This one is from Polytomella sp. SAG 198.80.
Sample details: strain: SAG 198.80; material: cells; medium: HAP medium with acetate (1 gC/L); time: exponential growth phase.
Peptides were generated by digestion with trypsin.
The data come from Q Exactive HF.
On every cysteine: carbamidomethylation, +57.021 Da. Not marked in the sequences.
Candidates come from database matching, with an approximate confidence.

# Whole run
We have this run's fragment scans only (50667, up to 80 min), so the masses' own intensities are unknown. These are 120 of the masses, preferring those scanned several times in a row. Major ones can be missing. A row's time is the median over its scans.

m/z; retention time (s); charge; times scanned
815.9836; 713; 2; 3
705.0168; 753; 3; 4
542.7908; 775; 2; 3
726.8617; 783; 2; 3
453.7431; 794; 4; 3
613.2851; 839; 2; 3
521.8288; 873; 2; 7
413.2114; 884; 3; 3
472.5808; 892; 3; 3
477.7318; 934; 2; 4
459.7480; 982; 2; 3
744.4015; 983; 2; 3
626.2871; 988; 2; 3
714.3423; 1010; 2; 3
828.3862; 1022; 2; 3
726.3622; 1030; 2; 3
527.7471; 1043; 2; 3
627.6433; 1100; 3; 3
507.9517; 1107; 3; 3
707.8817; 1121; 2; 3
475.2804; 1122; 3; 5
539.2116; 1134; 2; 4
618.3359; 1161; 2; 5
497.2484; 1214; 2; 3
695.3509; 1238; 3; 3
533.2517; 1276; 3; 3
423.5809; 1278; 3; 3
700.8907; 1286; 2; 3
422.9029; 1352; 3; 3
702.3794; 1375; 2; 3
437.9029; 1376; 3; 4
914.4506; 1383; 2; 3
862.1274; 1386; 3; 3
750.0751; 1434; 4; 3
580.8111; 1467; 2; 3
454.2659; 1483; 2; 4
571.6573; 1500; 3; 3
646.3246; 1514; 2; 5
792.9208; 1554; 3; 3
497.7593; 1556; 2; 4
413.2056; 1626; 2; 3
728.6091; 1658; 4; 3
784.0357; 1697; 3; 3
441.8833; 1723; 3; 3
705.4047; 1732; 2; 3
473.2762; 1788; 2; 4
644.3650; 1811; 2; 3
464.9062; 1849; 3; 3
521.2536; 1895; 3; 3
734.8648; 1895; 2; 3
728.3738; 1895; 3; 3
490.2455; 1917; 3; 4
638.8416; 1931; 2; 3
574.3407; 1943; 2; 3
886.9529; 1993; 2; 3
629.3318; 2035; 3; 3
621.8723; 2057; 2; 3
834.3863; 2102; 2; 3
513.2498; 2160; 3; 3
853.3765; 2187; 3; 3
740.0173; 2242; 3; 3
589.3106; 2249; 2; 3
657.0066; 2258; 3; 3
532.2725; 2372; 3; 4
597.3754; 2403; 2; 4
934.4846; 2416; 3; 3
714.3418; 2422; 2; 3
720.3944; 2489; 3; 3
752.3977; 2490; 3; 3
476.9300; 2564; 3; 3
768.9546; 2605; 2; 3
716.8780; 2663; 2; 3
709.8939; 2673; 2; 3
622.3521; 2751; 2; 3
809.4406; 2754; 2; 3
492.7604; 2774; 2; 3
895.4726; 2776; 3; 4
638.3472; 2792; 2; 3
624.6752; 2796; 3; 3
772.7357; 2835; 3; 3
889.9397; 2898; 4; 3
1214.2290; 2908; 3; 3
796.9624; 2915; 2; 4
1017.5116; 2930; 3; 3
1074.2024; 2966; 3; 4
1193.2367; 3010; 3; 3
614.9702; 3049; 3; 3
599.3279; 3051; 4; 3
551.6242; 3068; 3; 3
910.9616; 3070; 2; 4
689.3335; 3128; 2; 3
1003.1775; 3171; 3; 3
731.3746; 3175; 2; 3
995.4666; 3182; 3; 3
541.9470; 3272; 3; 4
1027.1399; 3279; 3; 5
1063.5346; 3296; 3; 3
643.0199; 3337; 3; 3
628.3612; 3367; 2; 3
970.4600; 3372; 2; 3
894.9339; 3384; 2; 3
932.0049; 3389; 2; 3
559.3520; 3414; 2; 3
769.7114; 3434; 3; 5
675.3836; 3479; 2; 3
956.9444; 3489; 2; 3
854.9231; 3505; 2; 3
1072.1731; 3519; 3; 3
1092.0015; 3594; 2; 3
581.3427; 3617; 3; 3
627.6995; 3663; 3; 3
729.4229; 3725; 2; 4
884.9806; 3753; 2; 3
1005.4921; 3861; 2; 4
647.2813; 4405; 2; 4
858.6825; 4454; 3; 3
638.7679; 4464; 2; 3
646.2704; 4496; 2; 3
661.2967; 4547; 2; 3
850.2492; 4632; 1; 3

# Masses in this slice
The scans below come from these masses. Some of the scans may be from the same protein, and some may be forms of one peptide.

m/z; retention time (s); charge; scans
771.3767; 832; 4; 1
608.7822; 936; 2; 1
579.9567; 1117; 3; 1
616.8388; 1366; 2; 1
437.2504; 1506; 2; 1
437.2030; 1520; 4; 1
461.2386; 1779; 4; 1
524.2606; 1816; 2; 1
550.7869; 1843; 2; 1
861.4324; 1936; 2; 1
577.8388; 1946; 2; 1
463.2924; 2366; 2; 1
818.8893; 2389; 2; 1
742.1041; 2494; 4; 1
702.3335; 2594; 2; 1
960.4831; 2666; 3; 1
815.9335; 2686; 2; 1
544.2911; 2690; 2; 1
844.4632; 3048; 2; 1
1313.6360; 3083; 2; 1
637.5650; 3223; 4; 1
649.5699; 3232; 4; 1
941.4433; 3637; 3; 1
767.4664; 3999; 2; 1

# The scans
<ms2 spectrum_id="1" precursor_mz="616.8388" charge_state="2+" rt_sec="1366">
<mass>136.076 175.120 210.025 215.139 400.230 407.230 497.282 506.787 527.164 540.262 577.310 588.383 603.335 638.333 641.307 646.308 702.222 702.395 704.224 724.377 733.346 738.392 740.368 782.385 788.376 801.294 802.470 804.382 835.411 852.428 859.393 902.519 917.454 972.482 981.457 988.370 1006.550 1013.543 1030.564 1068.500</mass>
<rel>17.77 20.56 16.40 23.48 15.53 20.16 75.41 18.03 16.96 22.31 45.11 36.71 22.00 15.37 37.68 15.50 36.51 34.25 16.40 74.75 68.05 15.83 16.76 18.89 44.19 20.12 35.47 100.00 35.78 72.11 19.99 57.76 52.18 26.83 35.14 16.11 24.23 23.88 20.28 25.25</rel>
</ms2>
Plausible peptides:
* TTQSLVEVVEK [very likely, 90%]
From: Uncharacterized protein (PPAR00522_LOCUS17158, A0A7S0YRN9, Polytomella parva)
Ions assigned: 506.787 y9-H2O++, 603.335 y5+, 702.395 y6+, 902.519 y8+, 1013.543 y9-NH3+, 1030.564 y9+

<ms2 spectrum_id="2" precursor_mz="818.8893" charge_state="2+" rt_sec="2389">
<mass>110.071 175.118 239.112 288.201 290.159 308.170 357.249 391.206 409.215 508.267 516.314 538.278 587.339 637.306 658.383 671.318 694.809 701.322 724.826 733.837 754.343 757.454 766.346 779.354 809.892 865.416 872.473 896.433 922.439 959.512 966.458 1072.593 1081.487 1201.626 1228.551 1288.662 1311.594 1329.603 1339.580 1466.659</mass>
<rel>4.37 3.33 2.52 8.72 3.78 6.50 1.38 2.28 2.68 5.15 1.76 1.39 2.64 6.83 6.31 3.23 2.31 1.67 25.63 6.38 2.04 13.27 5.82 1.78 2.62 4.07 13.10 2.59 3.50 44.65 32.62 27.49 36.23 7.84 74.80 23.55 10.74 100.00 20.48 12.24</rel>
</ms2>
Plausible peptides:
* MSESELSDVAALDLR via the M+1 peak [near certain, 99%]
From: Uncharacterized protein (PPAR00522_LOCUS18889, A0A7S0VPD8, Polytomella parva)
Ions assigned: 175.118 y1+, 288.201 y2+, 516.314 y4+, 587.339 y5+, 658.383 y6+, 757.454 y7+, 809.892 precursor-NH3++, 872.473 y8+, 959.512 y9+, 1072.593 y10+, 1201.626 y11+, 1288.662 y12+

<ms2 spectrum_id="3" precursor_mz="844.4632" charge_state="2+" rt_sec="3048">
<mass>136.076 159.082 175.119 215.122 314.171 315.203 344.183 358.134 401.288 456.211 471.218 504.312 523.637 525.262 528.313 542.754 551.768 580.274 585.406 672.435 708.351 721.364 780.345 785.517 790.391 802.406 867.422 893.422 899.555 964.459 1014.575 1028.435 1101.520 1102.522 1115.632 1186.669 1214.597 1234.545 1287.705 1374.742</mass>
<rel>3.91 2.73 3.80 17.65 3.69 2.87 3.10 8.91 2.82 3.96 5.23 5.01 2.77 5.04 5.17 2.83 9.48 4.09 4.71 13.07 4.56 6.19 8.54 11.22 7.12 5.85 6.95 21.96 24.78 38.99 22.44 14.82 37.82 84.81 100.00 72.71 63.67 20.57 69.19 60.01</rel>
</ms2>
Plausible peptides:
* VDVSTATDNLSALLIR [near certain, 99%]
From: Uncharacterized protein (PPAR00522_LOCUS17158, A0A7S0YRN9, Polytomella parva)
Ions assigned: 175.119 y1+, 314.171 b3+, 401.288 y3+, 585.406 y5+, 672.435 y6+, 785.517 y7+, 899.555 y8+, 1014.575 y9+, 1115.632 y10+, 1186.669 y11+, 1287.705 y12+, 1374.742 y13+

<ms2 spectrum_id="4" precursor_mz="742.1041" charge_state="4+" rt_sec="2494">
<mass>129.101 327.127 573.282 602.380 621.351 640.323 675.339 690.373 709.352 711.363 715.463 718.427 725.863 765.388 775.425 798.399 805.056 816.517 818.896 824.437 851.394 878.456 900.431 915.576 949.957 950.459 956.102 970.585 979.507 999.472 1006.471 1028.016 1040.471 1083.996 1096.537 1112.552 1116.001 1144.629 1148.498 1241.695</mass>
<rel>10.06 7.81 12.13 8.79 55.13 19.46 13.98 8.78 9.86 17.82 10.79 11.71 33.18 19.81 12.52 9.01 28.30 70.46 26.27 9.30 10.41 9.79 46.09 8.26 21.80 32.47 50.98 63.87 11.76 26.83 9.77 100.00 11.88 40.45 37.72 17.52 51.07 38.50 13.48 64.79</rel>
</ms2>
Plausible peptides:
* VGQECEAHGVVYWTAASIRDDAFEVR [very likely, 90%]
From: Uncharacterized protein (PPAR00522_LOCUS18889, A0A7S0VPD8, Polytomella parva)
Ions assigned: 129.101 a2+, 675.339 y12++, 725.863 y13++, 818.896 y14++, 851.394 y7+, 900.431 y15++, 949.957 y16++, 950.459 y16++ isotope, 956.102 y25+++, 1028.016 y18++, 1096.537 y19++, 1148.498 b11-H2O+

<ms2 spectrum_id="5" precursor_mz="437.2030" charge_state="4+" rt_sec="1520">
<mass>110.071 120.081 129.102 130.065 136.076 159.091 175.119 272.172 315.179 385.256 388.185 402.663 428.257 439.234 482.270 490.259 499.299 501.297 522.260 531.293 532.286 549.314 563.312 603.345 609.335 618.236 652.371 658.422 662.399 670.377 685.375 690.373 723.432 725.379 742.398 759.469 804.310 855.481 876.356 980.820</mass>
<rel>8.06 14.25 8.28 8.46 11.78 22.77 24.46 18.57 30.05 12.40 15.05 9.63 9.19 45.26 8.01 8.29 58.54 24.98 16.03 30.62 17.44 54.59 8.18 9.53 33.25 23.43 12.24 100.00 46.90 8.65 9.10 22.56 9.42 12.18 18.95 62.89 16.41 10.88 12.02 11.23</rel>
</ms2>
Plausible peptides:
* GHHGGGDWAEGWNLPR [near certain, 99%]
From: Glycosyl hydrolase family 13 catalytic domain-containing protein (PPAR00522_LOCUS14248, A0A7S0YJE6, Polytomella parva)
Ions assigned: 110.071 imm. H, 159.091 imm. W, 175.119 y1+, 272.172 y2+, 385.256 y3+, 402.663 b8++, 482.270 y4-NH3+, 499.299 y4+, 618.236 b7+, 685.375 y5+, 725.379 y6-NH3+, 742.398 y6+, 804.310 b8+

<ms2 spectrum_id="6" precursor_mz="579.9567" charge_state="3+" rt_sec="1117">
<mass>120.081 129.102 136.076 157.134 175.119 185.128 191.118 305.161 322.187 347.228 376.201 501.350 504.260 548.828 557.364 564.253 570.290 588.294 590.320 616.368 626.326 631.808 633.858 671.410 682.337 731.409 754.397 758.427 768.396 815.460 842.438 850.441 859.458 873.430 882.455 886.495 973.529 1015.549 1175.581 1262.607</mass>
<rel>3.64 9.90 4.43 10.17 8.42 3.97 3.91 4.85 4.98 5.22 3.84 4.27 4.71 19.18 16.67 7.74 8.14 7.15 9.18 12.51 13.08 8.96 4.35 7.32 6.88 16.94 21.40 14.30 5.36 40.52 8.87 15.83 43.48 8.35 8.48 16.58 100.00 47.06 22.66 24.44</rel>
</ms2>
Plausible peptides:
* GVAFTSCGVQDDVVKR [near certain, 99%]
From: Uncharacterized protein (PPAR00522_LOCUS18889, A0A7S0VPD8, Polytomella parva)
Ions assigned: 120.081 imm. F, 129.102 a2+, 175.119 y1+, 501.350 y4+, 588.294 y10++, 616.368 y5+, 631.808 y11++, 682.337 y12++, 731.409 y6+, 842.438 y7-NH3+, 859.458 y7+, 1015.549 y9+, 1175.581 y10+, 1262.607 y11+

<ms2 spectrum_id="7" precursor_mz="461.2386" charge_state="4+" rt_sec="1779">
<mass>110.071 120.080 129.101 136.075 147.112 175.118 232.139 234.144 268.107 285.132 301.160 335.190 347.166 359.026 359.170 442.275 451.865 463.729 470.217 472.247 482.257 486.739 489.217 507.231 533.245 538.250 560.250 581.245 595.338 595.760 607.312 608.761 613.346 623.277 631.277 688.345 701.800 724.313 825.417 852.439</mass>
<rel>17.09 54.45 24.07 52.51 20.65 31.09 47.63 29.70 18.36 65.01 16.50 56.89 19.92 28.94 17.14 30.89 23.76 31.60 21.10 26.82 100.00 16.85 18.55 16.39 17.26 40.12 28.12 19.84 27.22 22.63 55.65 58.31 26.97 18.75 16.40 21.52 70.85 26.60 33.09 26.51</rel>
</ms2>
Plausible peptides:
* FHSLTKEEFQIFTSK [near certain, 99%]
From: Uncharacterized protein (PPAR00522_LOCUS18889, A0A7S0VPD8, Polytomella parva)
Ions assigned: 110.071 imm. H, 120.080 imm. F, 129.101 y1-H2O+, 147.112 y1+, 234.144 y2+, 285.132 b2+, 335.190 y3+, 482.257 y4+, 486.739 b8++, 595.338 y5+, 825.417 b7-H2O+

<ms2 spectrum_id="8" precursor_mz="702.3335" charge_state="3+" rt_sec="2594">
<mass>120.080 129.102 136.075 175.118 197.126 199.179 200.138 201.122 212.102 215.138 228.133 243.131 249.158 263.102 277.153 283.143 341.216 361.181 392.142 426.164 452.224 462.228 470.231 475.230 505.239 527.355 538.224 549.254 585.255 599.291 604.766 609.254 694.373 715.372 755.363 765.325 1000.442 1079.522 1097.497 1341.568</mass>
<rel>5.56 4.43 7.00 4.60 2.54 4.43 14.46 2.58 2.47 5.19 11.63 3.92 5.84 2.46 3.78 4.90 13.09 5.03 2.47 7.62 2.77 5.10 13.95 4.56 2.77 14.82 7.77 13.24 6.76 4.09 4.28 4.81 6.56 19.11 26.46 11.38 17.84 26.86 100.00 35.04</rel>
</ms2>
Plausible peptides:
* NLILYFDEPNMGIDHDAK [very likely, 90%]
From: Uncharacterized protein (PPAR00522_LOCUS18889, A0A7S0VPD8, Polytomella parva)
Ions assigned: 120.080 imm. F, 129.102 y1-H2O+, 136.075 imm. Y, 200.138 a2+, 201.122 y2-NH3+, 212.102 PN internal, 228.133 b2+, 249.158 LY-CO internal, 263.102 FD internal, 277.153 LY internal, 341.216 b3+, 392.142 FDE internal, 426.164 YFD internal, 452.224 y4-H2O+, 470.231 y4+, 549.254 y10++, 585.255 y5+, 604.766 y11-H2O++, 755.363 y7+, 1000.442 y9+, 1097.497 y10+, 1341.568 y12+

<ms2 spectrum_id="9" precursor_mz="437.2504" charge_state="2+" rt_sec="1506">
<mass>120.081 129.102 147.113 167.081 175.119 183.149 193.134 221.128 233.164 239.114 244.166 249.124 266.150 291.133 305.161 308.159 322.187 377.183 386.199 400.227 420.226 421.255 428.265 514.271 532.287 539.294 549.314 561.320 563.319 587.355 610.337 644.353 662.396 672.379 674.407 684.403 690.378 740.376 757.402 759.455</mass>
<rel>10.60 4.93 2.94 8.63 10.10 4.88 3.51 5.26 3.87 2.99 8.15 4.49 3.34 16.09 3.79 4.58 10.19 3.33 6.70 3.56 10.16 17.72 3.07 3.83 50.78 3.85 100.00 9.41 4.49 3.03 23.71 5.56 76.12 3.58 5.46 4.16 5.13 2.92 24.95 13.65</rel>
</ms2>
Plausible peptides:
* NPLQVFR [near certain, 99%]
From: Uncharacterized protein (PPAR00522_LOCUS18889, A0A7S0VPD8, Polytomella parva)
Ions assigned: 120.081 imm. F, 175.119 y1+, 305.161 y2-NH3+, 308.159 b3-NH3+, 322.187 y2+, 421.255 y3+, 532.287 y4-NH3+, 549.314 y4+, 662.396 y5+, 759.455 y6+

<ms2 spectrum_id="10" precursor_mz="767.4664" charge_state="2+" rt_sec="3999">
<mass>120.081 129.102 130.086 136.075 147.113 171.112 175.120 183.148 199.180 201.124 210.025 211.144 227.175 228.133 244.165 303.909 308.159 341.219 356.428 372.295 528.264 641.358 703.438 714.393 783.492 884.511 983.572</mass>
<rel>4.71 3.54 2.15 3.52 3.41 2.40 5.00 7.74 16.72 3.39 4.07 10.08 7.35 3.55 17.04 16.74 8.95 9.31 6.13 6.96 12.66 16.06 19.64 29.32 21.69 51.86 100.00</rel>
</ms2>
Plausible peptides:
* ILNPIVAVLDEIPK [near certain, 99%]
From: Non-canonical E2 ubiquitin-conjugating enzyme C-terminal domain-containing protein (PPAR00522_LOCUS3678, A0A7S0YFD4, Polytomella parva)
Ions assigned: 129.102 y1-H2O+, 130.086 y1-NH3+, 147.113 y1+, 171.112 VA internal, 183.148 PI-CO internal, 199.180 a2+, 211.144 PI internal, 227.175 b2+, 228.133 LN internal, 244.165 y2+, 341.219 b3+, 703.438 b7-H2O+, 714.393 y6+, 884.511 y8+, 983.572 y9+

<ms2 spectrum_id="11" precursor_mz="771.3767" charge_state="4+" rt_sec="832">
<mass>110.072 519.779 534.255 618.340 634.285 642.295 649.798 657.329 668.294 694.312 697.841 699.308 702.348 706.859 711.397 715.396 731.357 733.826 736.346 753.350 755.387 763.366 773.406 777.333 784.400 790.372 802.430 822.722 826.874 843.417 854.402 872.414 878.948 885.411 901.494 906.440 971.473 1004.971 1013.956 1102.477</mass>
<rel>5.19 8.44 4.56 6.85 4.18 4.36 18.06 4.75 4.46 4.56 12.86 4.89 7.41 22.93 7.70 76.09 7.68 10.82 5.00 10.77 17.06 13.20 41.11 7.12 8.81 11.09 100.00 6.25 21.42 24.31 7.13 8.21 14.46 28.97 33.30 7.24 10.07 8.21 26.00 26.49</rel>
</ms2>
Plausible peptides:
* SGDPLSHGHVDSHASSVVSTSHVSPPLSSSK [very likely, 90%]
From: Glycosyl hydrolase family 13 catalytic domain-containing protein (PPAR00522_LOCUS14248, A0A7S0YJE6, Polytomella parva)
Ions assigned: 110.072 imm. H, 519.779 y10++, 618.340 y6+, 657.329 y13++, 694.312 b7+, 699.308 b14++, 706.859 y14++, 715.396 y7+, 733.826 b15-H2O++, 777.333 b16-H2O++, 784.400 y8-H2O+, 802.430 y8+, 826.874 b17-H2O++, 843.417 y17++, 878.948 y18++, 885.411 b18++, 901.494 y9+, 1013.956 b21-H2O++, 1102.477 b11+

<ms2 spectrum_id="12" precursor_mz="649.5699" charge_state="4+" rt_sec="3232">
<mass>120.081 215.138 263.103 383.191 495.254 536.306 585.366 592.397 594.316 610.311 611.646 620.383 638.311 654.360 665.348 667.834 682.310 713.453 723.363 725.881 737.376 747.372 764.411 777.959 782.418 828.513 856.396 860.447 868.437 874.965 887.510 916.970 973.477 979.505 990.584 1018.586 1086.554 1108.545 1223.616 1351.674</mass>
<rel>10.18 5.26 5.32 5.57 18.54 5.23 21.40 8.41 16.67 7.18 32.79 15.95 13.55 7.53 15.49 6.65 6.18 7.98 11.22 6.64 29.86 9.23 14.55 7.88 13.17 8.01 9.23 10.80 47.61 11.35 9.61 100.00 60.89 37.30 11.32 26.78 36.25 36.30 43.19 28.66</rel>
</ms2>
Plausible peptides:
* FDSANDLPGDLVQHLTW[+31.9898]TLHQR [toss-up, 40%]
* none of these [toss-up, 60%]
From: Glycosyl hydrolase family 13 catalytic domain-containing protein (PPAR00522_LOCUS14248, A0A7S0YJE6, Polytomella parva), if the peptide is right
Ions assigned: 120.081 imm. F, 215.138 LT internal, 263.103 b2+, 383.191 DLPG internal, 610.311 PGDLVQ internal, 611.646 y15+++, 654.360 y5+, 667.834 y10-NH3++, 725.881 y11++, 782.418 y12++, 868.437 y14++, 916.970 y15++, 973.477 y7+, 1086.554 y8+, 1223.616 y9+, 1351.674 y10+

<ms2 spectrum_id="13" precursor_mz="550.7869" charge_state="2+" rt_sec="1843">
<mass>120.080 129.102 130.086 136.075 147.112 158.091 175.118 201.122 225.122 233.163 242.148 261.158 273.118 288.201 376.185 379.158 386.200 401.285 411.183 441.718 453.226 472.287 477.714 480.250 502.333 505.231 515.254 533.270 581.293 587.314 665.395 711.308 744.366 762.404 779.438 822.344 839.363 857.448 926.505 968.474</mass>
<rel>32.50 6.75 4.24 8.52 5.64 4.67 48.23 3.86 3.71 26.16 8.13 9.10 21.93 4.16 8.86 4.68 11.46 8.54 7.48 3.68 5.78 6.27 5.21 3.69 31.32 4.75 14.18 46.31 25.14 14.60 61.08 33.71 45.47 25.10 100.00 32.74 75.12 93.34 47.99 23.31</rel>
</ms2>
Plausible peptides:
* SSFNYTLLR [near certain, 99%]
From: Uncharacterized protein (PPAR00522_LOCUS18889, A0A7S0VPD8, Polytomella parva)
Ions assigned: 120.080 imm. F, 136.075 imm. Y, 158.091 y1-NH3+, 175.118 y1+, 288.201 y2+, 379.158 NYT internal, 401.285 y3+, 502.333 y4+, 665.395 y5+, 762.404 y6-NH3+, 779.438 y6+, 926.505 y7+

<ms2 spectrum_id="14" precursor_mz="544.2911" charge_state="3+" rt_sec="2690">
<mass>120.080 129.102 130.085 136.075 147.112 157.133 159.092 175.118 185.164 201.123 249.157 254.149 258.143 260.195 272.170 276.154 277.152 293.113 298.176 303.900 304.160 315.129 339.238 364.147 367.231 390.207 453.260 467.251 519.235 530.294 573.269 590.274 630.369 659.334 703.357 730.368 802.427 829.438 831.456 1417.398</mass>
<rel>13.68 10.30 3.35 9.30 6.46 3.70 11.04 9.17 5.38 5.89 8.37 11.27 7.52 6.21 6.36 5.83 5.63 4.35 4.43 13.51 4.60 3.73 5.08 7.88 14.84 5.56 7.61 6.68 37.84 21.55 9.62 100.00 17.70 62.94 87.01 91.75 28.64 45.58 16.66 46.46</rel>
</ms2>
Plausible peptides:
* PGVIYEAVVLAGGEEK [near certain, 99%]
From: Translation initiation factor eIF2B subunit gamma (PPAR00522_LOCUS20252, A0A7S0YP38, Polytomella parva)
Ions assigned: 129.102 y1-H2O+, 130.085 y1-NH3+, 136.075 imm. Y, 147.112 y1+, 249.157 IY-CO internal, 254.149 b3+, 258.143 y2-H2O+, 276.154 y2+, 277.152 IY internal, 293.113 YE internal, 315.129 AGGE internal, 339.238 a4+, 364.147 YEA internal, 367.231 b4+, 519.235 y5+, 530.294 b5+, 590.274 y6+, 659.334 b6+, 703.357 y7+, 730.368 b7+, 802.427 y8+, 829.438 b8+

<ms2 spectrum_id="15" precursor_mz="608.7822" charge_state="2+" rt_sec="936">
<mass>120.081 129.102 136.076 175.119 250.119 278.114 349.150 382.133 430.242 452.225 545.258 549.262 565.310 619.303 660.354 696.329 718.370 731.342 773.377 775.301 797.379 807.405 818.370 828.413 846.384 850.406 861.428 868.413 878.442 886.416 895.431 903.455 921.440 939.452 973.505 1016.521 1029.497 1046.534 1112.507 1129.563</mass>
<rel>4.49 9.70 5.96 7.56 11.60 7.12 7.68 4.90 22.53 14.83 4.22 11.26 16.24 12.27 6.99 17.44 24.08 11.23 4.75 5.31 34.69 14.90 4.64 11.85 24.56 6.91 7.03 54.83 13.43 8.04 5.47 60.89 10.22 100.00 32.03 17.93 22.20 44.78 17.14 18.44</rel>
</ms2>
Plausible peptides:
* NYAATFSEASR [near certain, 99%]
From: Uncharacterized protein (PPAR00522_LOCUS17158, A0A7S0YRN9, Polytomella parva)
Ions assigned: 120.081 imm. F, 136.076 imm. Y, 175.119 y1+, 250.119 a2+, 278.114 b2+, 349.150 b3+, 549.262 y5+, 696.329 y6+, 797.379 y7+, 850.406 y8-H2O+, 868.413 y8+, 921.440 y9-H2O+, 939.452 y9+

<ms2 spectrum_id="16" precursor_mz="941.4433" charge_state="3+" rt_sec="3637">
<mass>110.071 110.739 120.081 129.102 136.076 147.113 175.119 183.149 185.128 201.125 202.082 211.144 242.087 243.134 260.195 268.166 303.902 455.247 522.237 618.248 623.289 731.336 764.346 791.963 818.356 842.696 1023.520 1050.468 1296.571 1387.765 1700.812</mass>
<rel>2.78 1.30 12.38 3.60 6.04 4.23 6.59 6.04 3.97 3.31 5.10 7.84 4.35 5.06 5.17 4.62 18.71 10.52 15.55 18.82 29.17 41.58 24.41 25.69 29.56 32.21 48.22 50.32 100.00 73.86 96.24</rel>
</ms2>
Plausible peptides:
* DTTHYISSYIDFLENSSIITNTCK [very likely, 90%]
From: Uncharacterized protein (PPAR00522_LOCUS17158, A0A7S0YRN9, Polytomella parva)
Ions assigned: 110.071 imm. H, 120.081 imm. F, 129.102 y1-H2O+, 136.076 imm. Y, 147.113 y1+, 201.125 IS internal, 202.082 NS internal, 243.134 LE internal, 522.237 y4+, 618.248 b5+, 623.289 y5+, 731.336 b6+, 818.356 b7+, 1023.520 y9+, 1050.468 b9-H2O+, 1296.571 b11+

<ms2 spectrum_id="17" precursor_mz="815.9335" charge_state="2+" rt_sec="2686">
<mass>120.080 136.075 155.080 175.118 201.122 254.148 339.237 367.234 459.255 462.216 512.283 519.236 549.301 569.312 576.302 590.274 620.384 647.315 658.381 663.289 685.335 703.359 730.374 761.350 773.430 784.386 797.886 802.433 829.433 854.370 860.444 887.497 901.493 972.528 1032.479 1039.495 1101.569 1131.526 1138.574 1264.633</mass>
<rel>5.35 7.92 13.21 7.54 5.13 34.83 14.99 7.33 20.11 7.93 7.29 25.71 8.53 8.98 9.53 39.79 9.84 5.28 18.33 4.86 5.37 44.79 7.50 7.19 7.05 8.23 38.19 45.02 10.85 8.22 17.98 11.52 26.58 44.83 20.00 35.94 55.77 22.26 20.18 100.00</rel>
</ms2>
The same neutral mass as scan 14, at another charge and at about the same time. The peaks in common include scan 14's b3+, b4+, b7+, b8+, y5+, y6+ and y7+.
Plausible peptides:
* PGVIYEAVVLAGGEEK [near certain, 99%]
From: Translation initiation factor eIF2B subunit gamma (PPAR00522_LOCUS20252, A0A7S0YP38, Polytomella parva)
Ions assigned: 136.075 imm. Y, 155.080 b2+, 254.148 b3+, 339.237 a4+, 367.234 b4+, 462.216 y4+, 512.283 b5-H2O+, 519.236 y5+, 590.274 y6+, 703.359 y7+, 730.374 b7+, 829.433 b8+, 901.493 y9+, 972.528 y10+, 1101.569 y11+, 1264.633 y12+

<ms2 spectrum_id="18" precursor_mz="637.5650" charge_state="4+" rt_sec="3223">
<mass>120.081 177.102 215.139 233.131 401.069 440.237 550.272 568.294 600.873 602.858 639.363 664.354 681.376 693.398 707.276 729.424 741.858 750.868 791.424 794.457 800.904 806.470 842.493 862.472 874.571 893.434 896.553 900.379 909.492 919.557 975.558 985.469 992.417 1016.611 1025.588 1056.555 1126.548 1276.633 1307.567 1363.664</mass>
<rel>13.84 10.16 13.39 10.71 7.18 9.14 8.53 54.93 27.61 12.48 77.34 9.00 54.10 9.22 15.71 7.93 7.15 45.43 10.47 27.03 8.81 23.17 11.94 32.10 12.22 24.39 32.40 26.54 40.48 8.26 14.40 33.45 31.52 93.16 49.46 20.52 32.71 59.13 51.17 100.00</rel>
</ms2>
Plausible peptides:
* ELGFDSLWVHSGYFDIIQQHR [near certain, 99%]
From: Glycosyl hydrolase family 13 catalytic domain-containing protein (PPAR00522_LOCUS14248, A0A7S0YJE6, Polytomella parva)
Ions assigned: 120.081 imm. F, 215.139 a2+, 440.237 y3+, 568.294 y4+, 664.354 y5-NH3+, 681.376 y5+, 741.858 y12-H2O++, 750.868 y12++, 794.457 y6+, 893.434 y14++, 909.492 y7+, 1056.555 y8+, 1276.633 y10+, 1363.664 y11+

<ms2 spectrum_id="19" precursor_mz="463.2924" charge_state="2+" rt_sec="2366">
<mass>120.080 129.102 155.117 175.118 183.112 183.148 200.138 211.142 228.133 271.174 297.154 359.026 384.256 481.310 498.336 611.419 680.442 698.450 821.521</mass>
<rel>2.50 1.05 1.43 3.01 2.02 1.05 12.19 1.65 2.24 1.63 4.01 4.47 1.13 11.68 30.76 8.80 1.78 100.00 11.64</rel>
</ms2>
Plausible peptides:
* NISIPLLR [near certain, 99%]
From: Glycosyl hydrolase family 13 catalytic domain-containing protein (PPAR00522_LOCUS14248, A0A7S0YJE6, Polytomella parva)
Ions assigned: 175.118 y1+, 183.148 IP-CO internal, 200.138 a2+, 211.142 IP internal, 228.133 b2+, 271.174 y2-NH3+, 297.154 b3-H2O+, 384.256 y3-NH3+, 481.310 y4-NH3+, 498.336 y4+, 611.419 y5+, 680.442 y6-H2O+, 698.450 y6+

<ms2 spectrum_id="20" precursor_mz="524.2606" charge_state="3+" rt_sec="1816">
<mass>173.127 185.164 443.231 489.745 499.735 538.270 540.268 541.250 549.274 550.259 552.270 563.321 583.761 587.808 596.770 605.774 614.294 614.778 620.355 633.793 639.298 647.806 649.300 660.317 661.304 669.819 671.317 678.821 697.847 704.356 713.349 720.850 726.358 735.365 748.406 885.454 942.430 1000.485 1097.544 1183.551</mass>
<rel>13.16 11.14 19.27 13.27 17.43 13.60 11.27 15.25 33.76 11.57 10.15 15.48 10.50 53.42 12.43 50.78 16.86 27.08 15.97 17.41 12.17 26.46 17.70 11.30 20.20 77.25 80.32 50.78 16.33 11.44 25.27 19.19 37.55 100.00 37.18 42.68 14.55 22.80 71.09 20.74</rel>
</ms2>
Plausible peptides:
* SLSWPDHQQFLGR [very likely, 90%]
From: Uncharacterized protein (PPAR00522_LOCUS18889, A0A7S0VPD8, Polytomella parva)
Ions assigned: 173.127 a2+, 443.231 y7++, 540.268 y9-H2O++, 541.250 HQQF internal, 549.274 y9++, 620.355 y5+, 633.793 y10-NH3++, 661.304 b11-H2O++, 748.406 y6+, 885.454 y7+, 1000.485 y8+, 1097.544 y9+

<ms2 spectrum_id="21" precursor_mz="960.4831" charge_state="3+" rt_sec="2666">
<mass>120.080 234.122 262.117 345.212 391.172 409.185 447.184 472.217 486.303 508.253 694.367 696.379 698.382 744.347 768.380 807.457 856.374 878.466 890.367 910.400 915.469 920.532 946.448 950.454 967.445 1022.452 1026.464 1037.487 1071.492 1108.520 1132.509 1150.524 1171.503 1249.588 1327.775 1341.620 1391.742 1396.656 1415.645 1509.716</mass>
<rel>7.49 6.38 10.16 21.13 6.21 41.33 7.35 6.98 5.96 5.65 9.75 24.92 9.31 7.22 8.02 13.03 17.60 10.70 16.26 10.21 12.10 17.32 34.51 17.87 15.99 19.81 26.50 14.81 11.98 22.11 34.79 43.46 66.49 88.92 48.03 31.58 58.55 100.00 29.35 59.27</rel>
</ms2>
Plausible peptides:
* SVEPEKDGSGGQIGFPNM[+15.9949]ILLYSVPTK [very likely, 90%]
From: Uncharacterized protein (PPAR00522_LOCUS18889, A0A7S0VPD8, Polytomella parva)
Ions assigned: 120.080 imm. F, 345.212 y3+, 472.217 PNM[+15.9949]I internal, 694.367 y6+, 696.379 y12++, 698.382 PNM[+15.9949]ILL internal, 807.457 y7+, 920.532 y8+, 1171.503 b12+, 1341.620 b14+, 1391.742 y12+

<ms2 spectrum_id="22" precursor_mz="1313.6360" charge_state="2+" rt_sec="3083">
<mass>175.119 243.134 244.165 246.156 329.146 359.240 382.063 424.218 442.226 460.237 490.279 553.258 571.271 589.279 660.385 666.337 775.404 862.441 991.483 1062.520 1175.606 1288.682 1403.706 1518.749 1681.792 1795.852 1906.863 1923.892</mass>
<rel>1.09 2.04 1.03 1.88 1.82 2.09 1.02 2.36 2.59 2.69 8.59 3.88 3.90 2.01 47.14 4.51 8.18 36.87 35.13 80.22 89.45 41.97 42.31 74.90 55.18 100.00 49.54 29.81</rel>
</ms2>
Plausible peptides: unassigned

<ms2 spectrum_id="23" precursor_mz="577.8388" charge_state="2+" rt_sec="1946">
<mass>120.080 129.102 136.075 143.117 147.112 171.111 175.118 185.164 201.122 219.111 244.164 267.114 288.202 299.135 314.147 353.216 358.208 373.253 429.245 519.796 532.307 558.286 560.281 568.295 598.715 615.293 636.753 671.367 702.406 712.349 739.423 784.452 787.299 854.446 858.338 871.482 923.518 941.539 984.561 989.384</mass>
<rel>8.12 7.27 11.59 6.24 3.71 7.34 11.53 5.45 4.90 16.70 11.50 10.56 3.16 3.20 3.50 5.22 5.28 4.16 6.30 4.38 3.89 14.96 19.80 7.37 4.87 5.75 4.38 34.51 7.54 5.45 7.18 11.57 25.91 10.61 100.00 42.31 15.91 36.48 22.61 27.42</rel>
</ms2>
Plausible peptides:
* AVLSILEANPK [near certain, 99%]
From: Translation initiation factor eIF2B subunit gamma (PPAR00522_LOCUS20252, A0A7S0YP38, Polytomella parva)
Ions assigned: 129.102 y1-H2O+, 143.117 a2+, 147.112 y1+, 171.111 b2+, 244.164 y2+, 353.216 b4-H2O+, 358.208 y3+, 429.245 y4+, 558.286 y5+, 671.367 y6+, 784.452 y7+, 871.482 y8+, 984.561 y9+

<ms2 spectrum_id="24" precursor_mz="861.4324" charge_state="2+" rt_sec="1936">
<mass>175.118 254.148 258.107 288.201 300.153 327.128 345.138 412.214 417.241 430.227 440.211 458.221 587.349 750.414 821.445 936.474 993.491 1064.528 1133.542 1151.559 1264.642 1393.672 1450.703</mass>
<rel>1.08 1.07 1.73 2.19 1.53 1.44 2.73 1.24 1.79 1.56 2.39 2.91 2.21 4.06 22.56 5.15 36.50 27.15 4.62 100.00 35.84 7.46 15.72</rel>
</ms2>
Plausible peptides:
* LSAGEISAGDAYAVEIR [near certain, 99%]
From: Glycosyl hydrolase family 13 catalytic domain-containing protein (PPAR00522_LOCUS14248, A0A7S0YJE6, Polytomella parva)
Ions assigned: 175.118 y1+, 254.148 b3-H2O+, 258.107 AGE internal, 288.201 y2+, 300.153 GEI internal, 345.138 SAGE internal, 417.241 y3+, 430.227 a5+, 440.211 b5-H2O+, 458.221 b5+, 587.349 y5+, 750.414 y6+, 821.445 y7+, 936.474 y8+, 993.491 y9+, 1064.528 y10+, 1133.542 y11-H2O+, 1151.559 y11+, 1264.642 y12+, 1393.672 y13+, 1450.703 y14+

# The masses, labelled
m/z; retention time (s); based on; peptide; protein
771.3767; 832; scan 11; SGDPLSHGHVDSHASSVVSTSHVSPPLSSSK; Glycosyl hydrolase family 13 catalytic domain-containing protein (A0A7S0YJE6)
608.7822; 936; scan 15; NYAATFSEASR; Uncharacterized protein (A0A7S0YRN9)
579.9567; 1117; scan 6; GVAFTSCGVQDDVVKR; Uncharacterized protein (A0A7S0VPD8)
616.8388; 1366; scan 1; TTQSLVEVVEK; Uncharacterized protein (A0A7S0YRN9)
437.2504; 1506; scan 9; NPLQVFR; Uncharacterized protein (A0A7S0VPD8)
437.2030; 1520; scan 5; GHHGGGDWAEGWNLPR; Glycosyl hydrolase family 13 catalytic domain-containing protein (A0A7S0YJE6)
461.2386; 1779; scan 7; FHSLTKEEFQIFTSK; Uncharacterized protein (A0A7S0VPD8)
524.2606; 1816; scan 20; SLSWPDHQQFLGR; Uncharacterized protein (A0A7S0VPD8)
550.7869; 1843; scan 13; SSFNYTLLR; Uncharacterized protein (A0A7S0VPD8)
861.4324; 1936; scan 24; LSAGEISAGDAYAVEIR; Glycosyl hydrolase family 13 catalytic domain-containing protein (A0A7S0YJE6)
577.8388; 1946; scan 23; AVLSILEANPK; Translation initiation factor eIF2B subunit gamma (A0A7S0YP38)
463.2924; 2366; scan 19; NISIPLLR; Glycosyl hydrolase family 13 catalytic domain-containing protein (A0A7S0YJE6)
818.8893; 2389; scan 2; MSESELSDVAALDLR via the M+1 peak; Uncharacterized protein (A0A7S0VPD8)
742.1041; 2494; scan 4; VGQECEAHGVVYWTAASIRDDAFEVR; Uncharacterized protein (A0A7S0VPD8)
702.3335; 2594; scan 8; NLILYFDEPNMGIDHDAK; Uncharacterized protein (A0A7S0VPD8)
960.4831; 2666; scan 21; SVEPEKDGSGGQIGFPNM[+15.9949]ILLYSVPTK; Uncharacterized protein (A0A7S0VPD8)
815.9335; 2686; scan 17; PGVIYEAVVLAGGEEK; Translation initiation factor eIF2B subunit gamma (A0A7S0YP38)
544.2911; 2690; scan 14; PGVIYEAVVLAGGEEK; Translation initiation factor eIF2B subunit gamma (A0A7S0YP38)
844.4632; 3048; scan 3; VDVSTATDNLSALLIR; Uncharacterized protein (A0A7S0YRN9)
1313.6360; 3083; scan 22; unknown; -
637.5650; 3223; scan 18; ELGFDSLWVHSGYFDIIQQHR; Glycosyl hydrolase family 13 catalytic domain-containing protein (A0A7S0YJE6)
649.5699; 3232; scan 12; FDSANDLPGDLVQHLTW[+31.9898]TLHQR (only a guess); Glycosyl hydrolase family 13 catalytic domain-containing protein (A0A7S0YJE6), if the peptide is right
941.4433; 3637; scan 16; DTTHYISSYIDFLENSSIITNTCK; Uncharacterized protein (A0A7S0YRN9)
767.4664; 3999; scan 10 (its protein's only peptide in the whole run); ILNPIVAVLDEIPK; Non-canonical E2 ubiquitin-conjugating enzyme C-terminal domain-containing protein (A0A7S0YFD4) (rests on one peptide)

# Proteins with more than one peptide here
- Scans 1, 3, 15 and 16: 4 peptides of Uncharacterized protein (PPAR00522_LOCUS17158, A0A7S0YRN9, Polytomella parva). These scans cover residues 87-110, 139-149, 291-301 and 698-713 of its 1159 residues.
- Scans 2, 4, 6, 7, 8, 9, 13, 20 and 21: 9 peptides of Uncharacterized protein (PPAR00522_LOCUS18889, A0A7S0VPD8, Polytomella parva). These scans cover residues 40-48, 159-185, 191-216, 287-304, 376-382, 423-437, 447-461, 613-628 and 678-690 of its 732 residues.
- Scans 5, 11, 18, 19 and 24: 5 peptides of Glycosyl hydrolase family 13 catalytic domain-containing protein (PPAR00522_LOCUS14248, A0A7S0YJE6, Polytomella parva). These scans cover residues 168-198, 228-235, 245-261, 505-525 and 530-545 of its 784 residues. Scan 12 may belong here too.
- Scans 14, 17 and 23: 2 peptides of Translation initiation factor eIF2B subunit gamma (PPAR00522_LOCUS20252, A0A7S0YP38, Polytomella parva). These scans cover residues 2-17 and 244-254 of its 430 residues.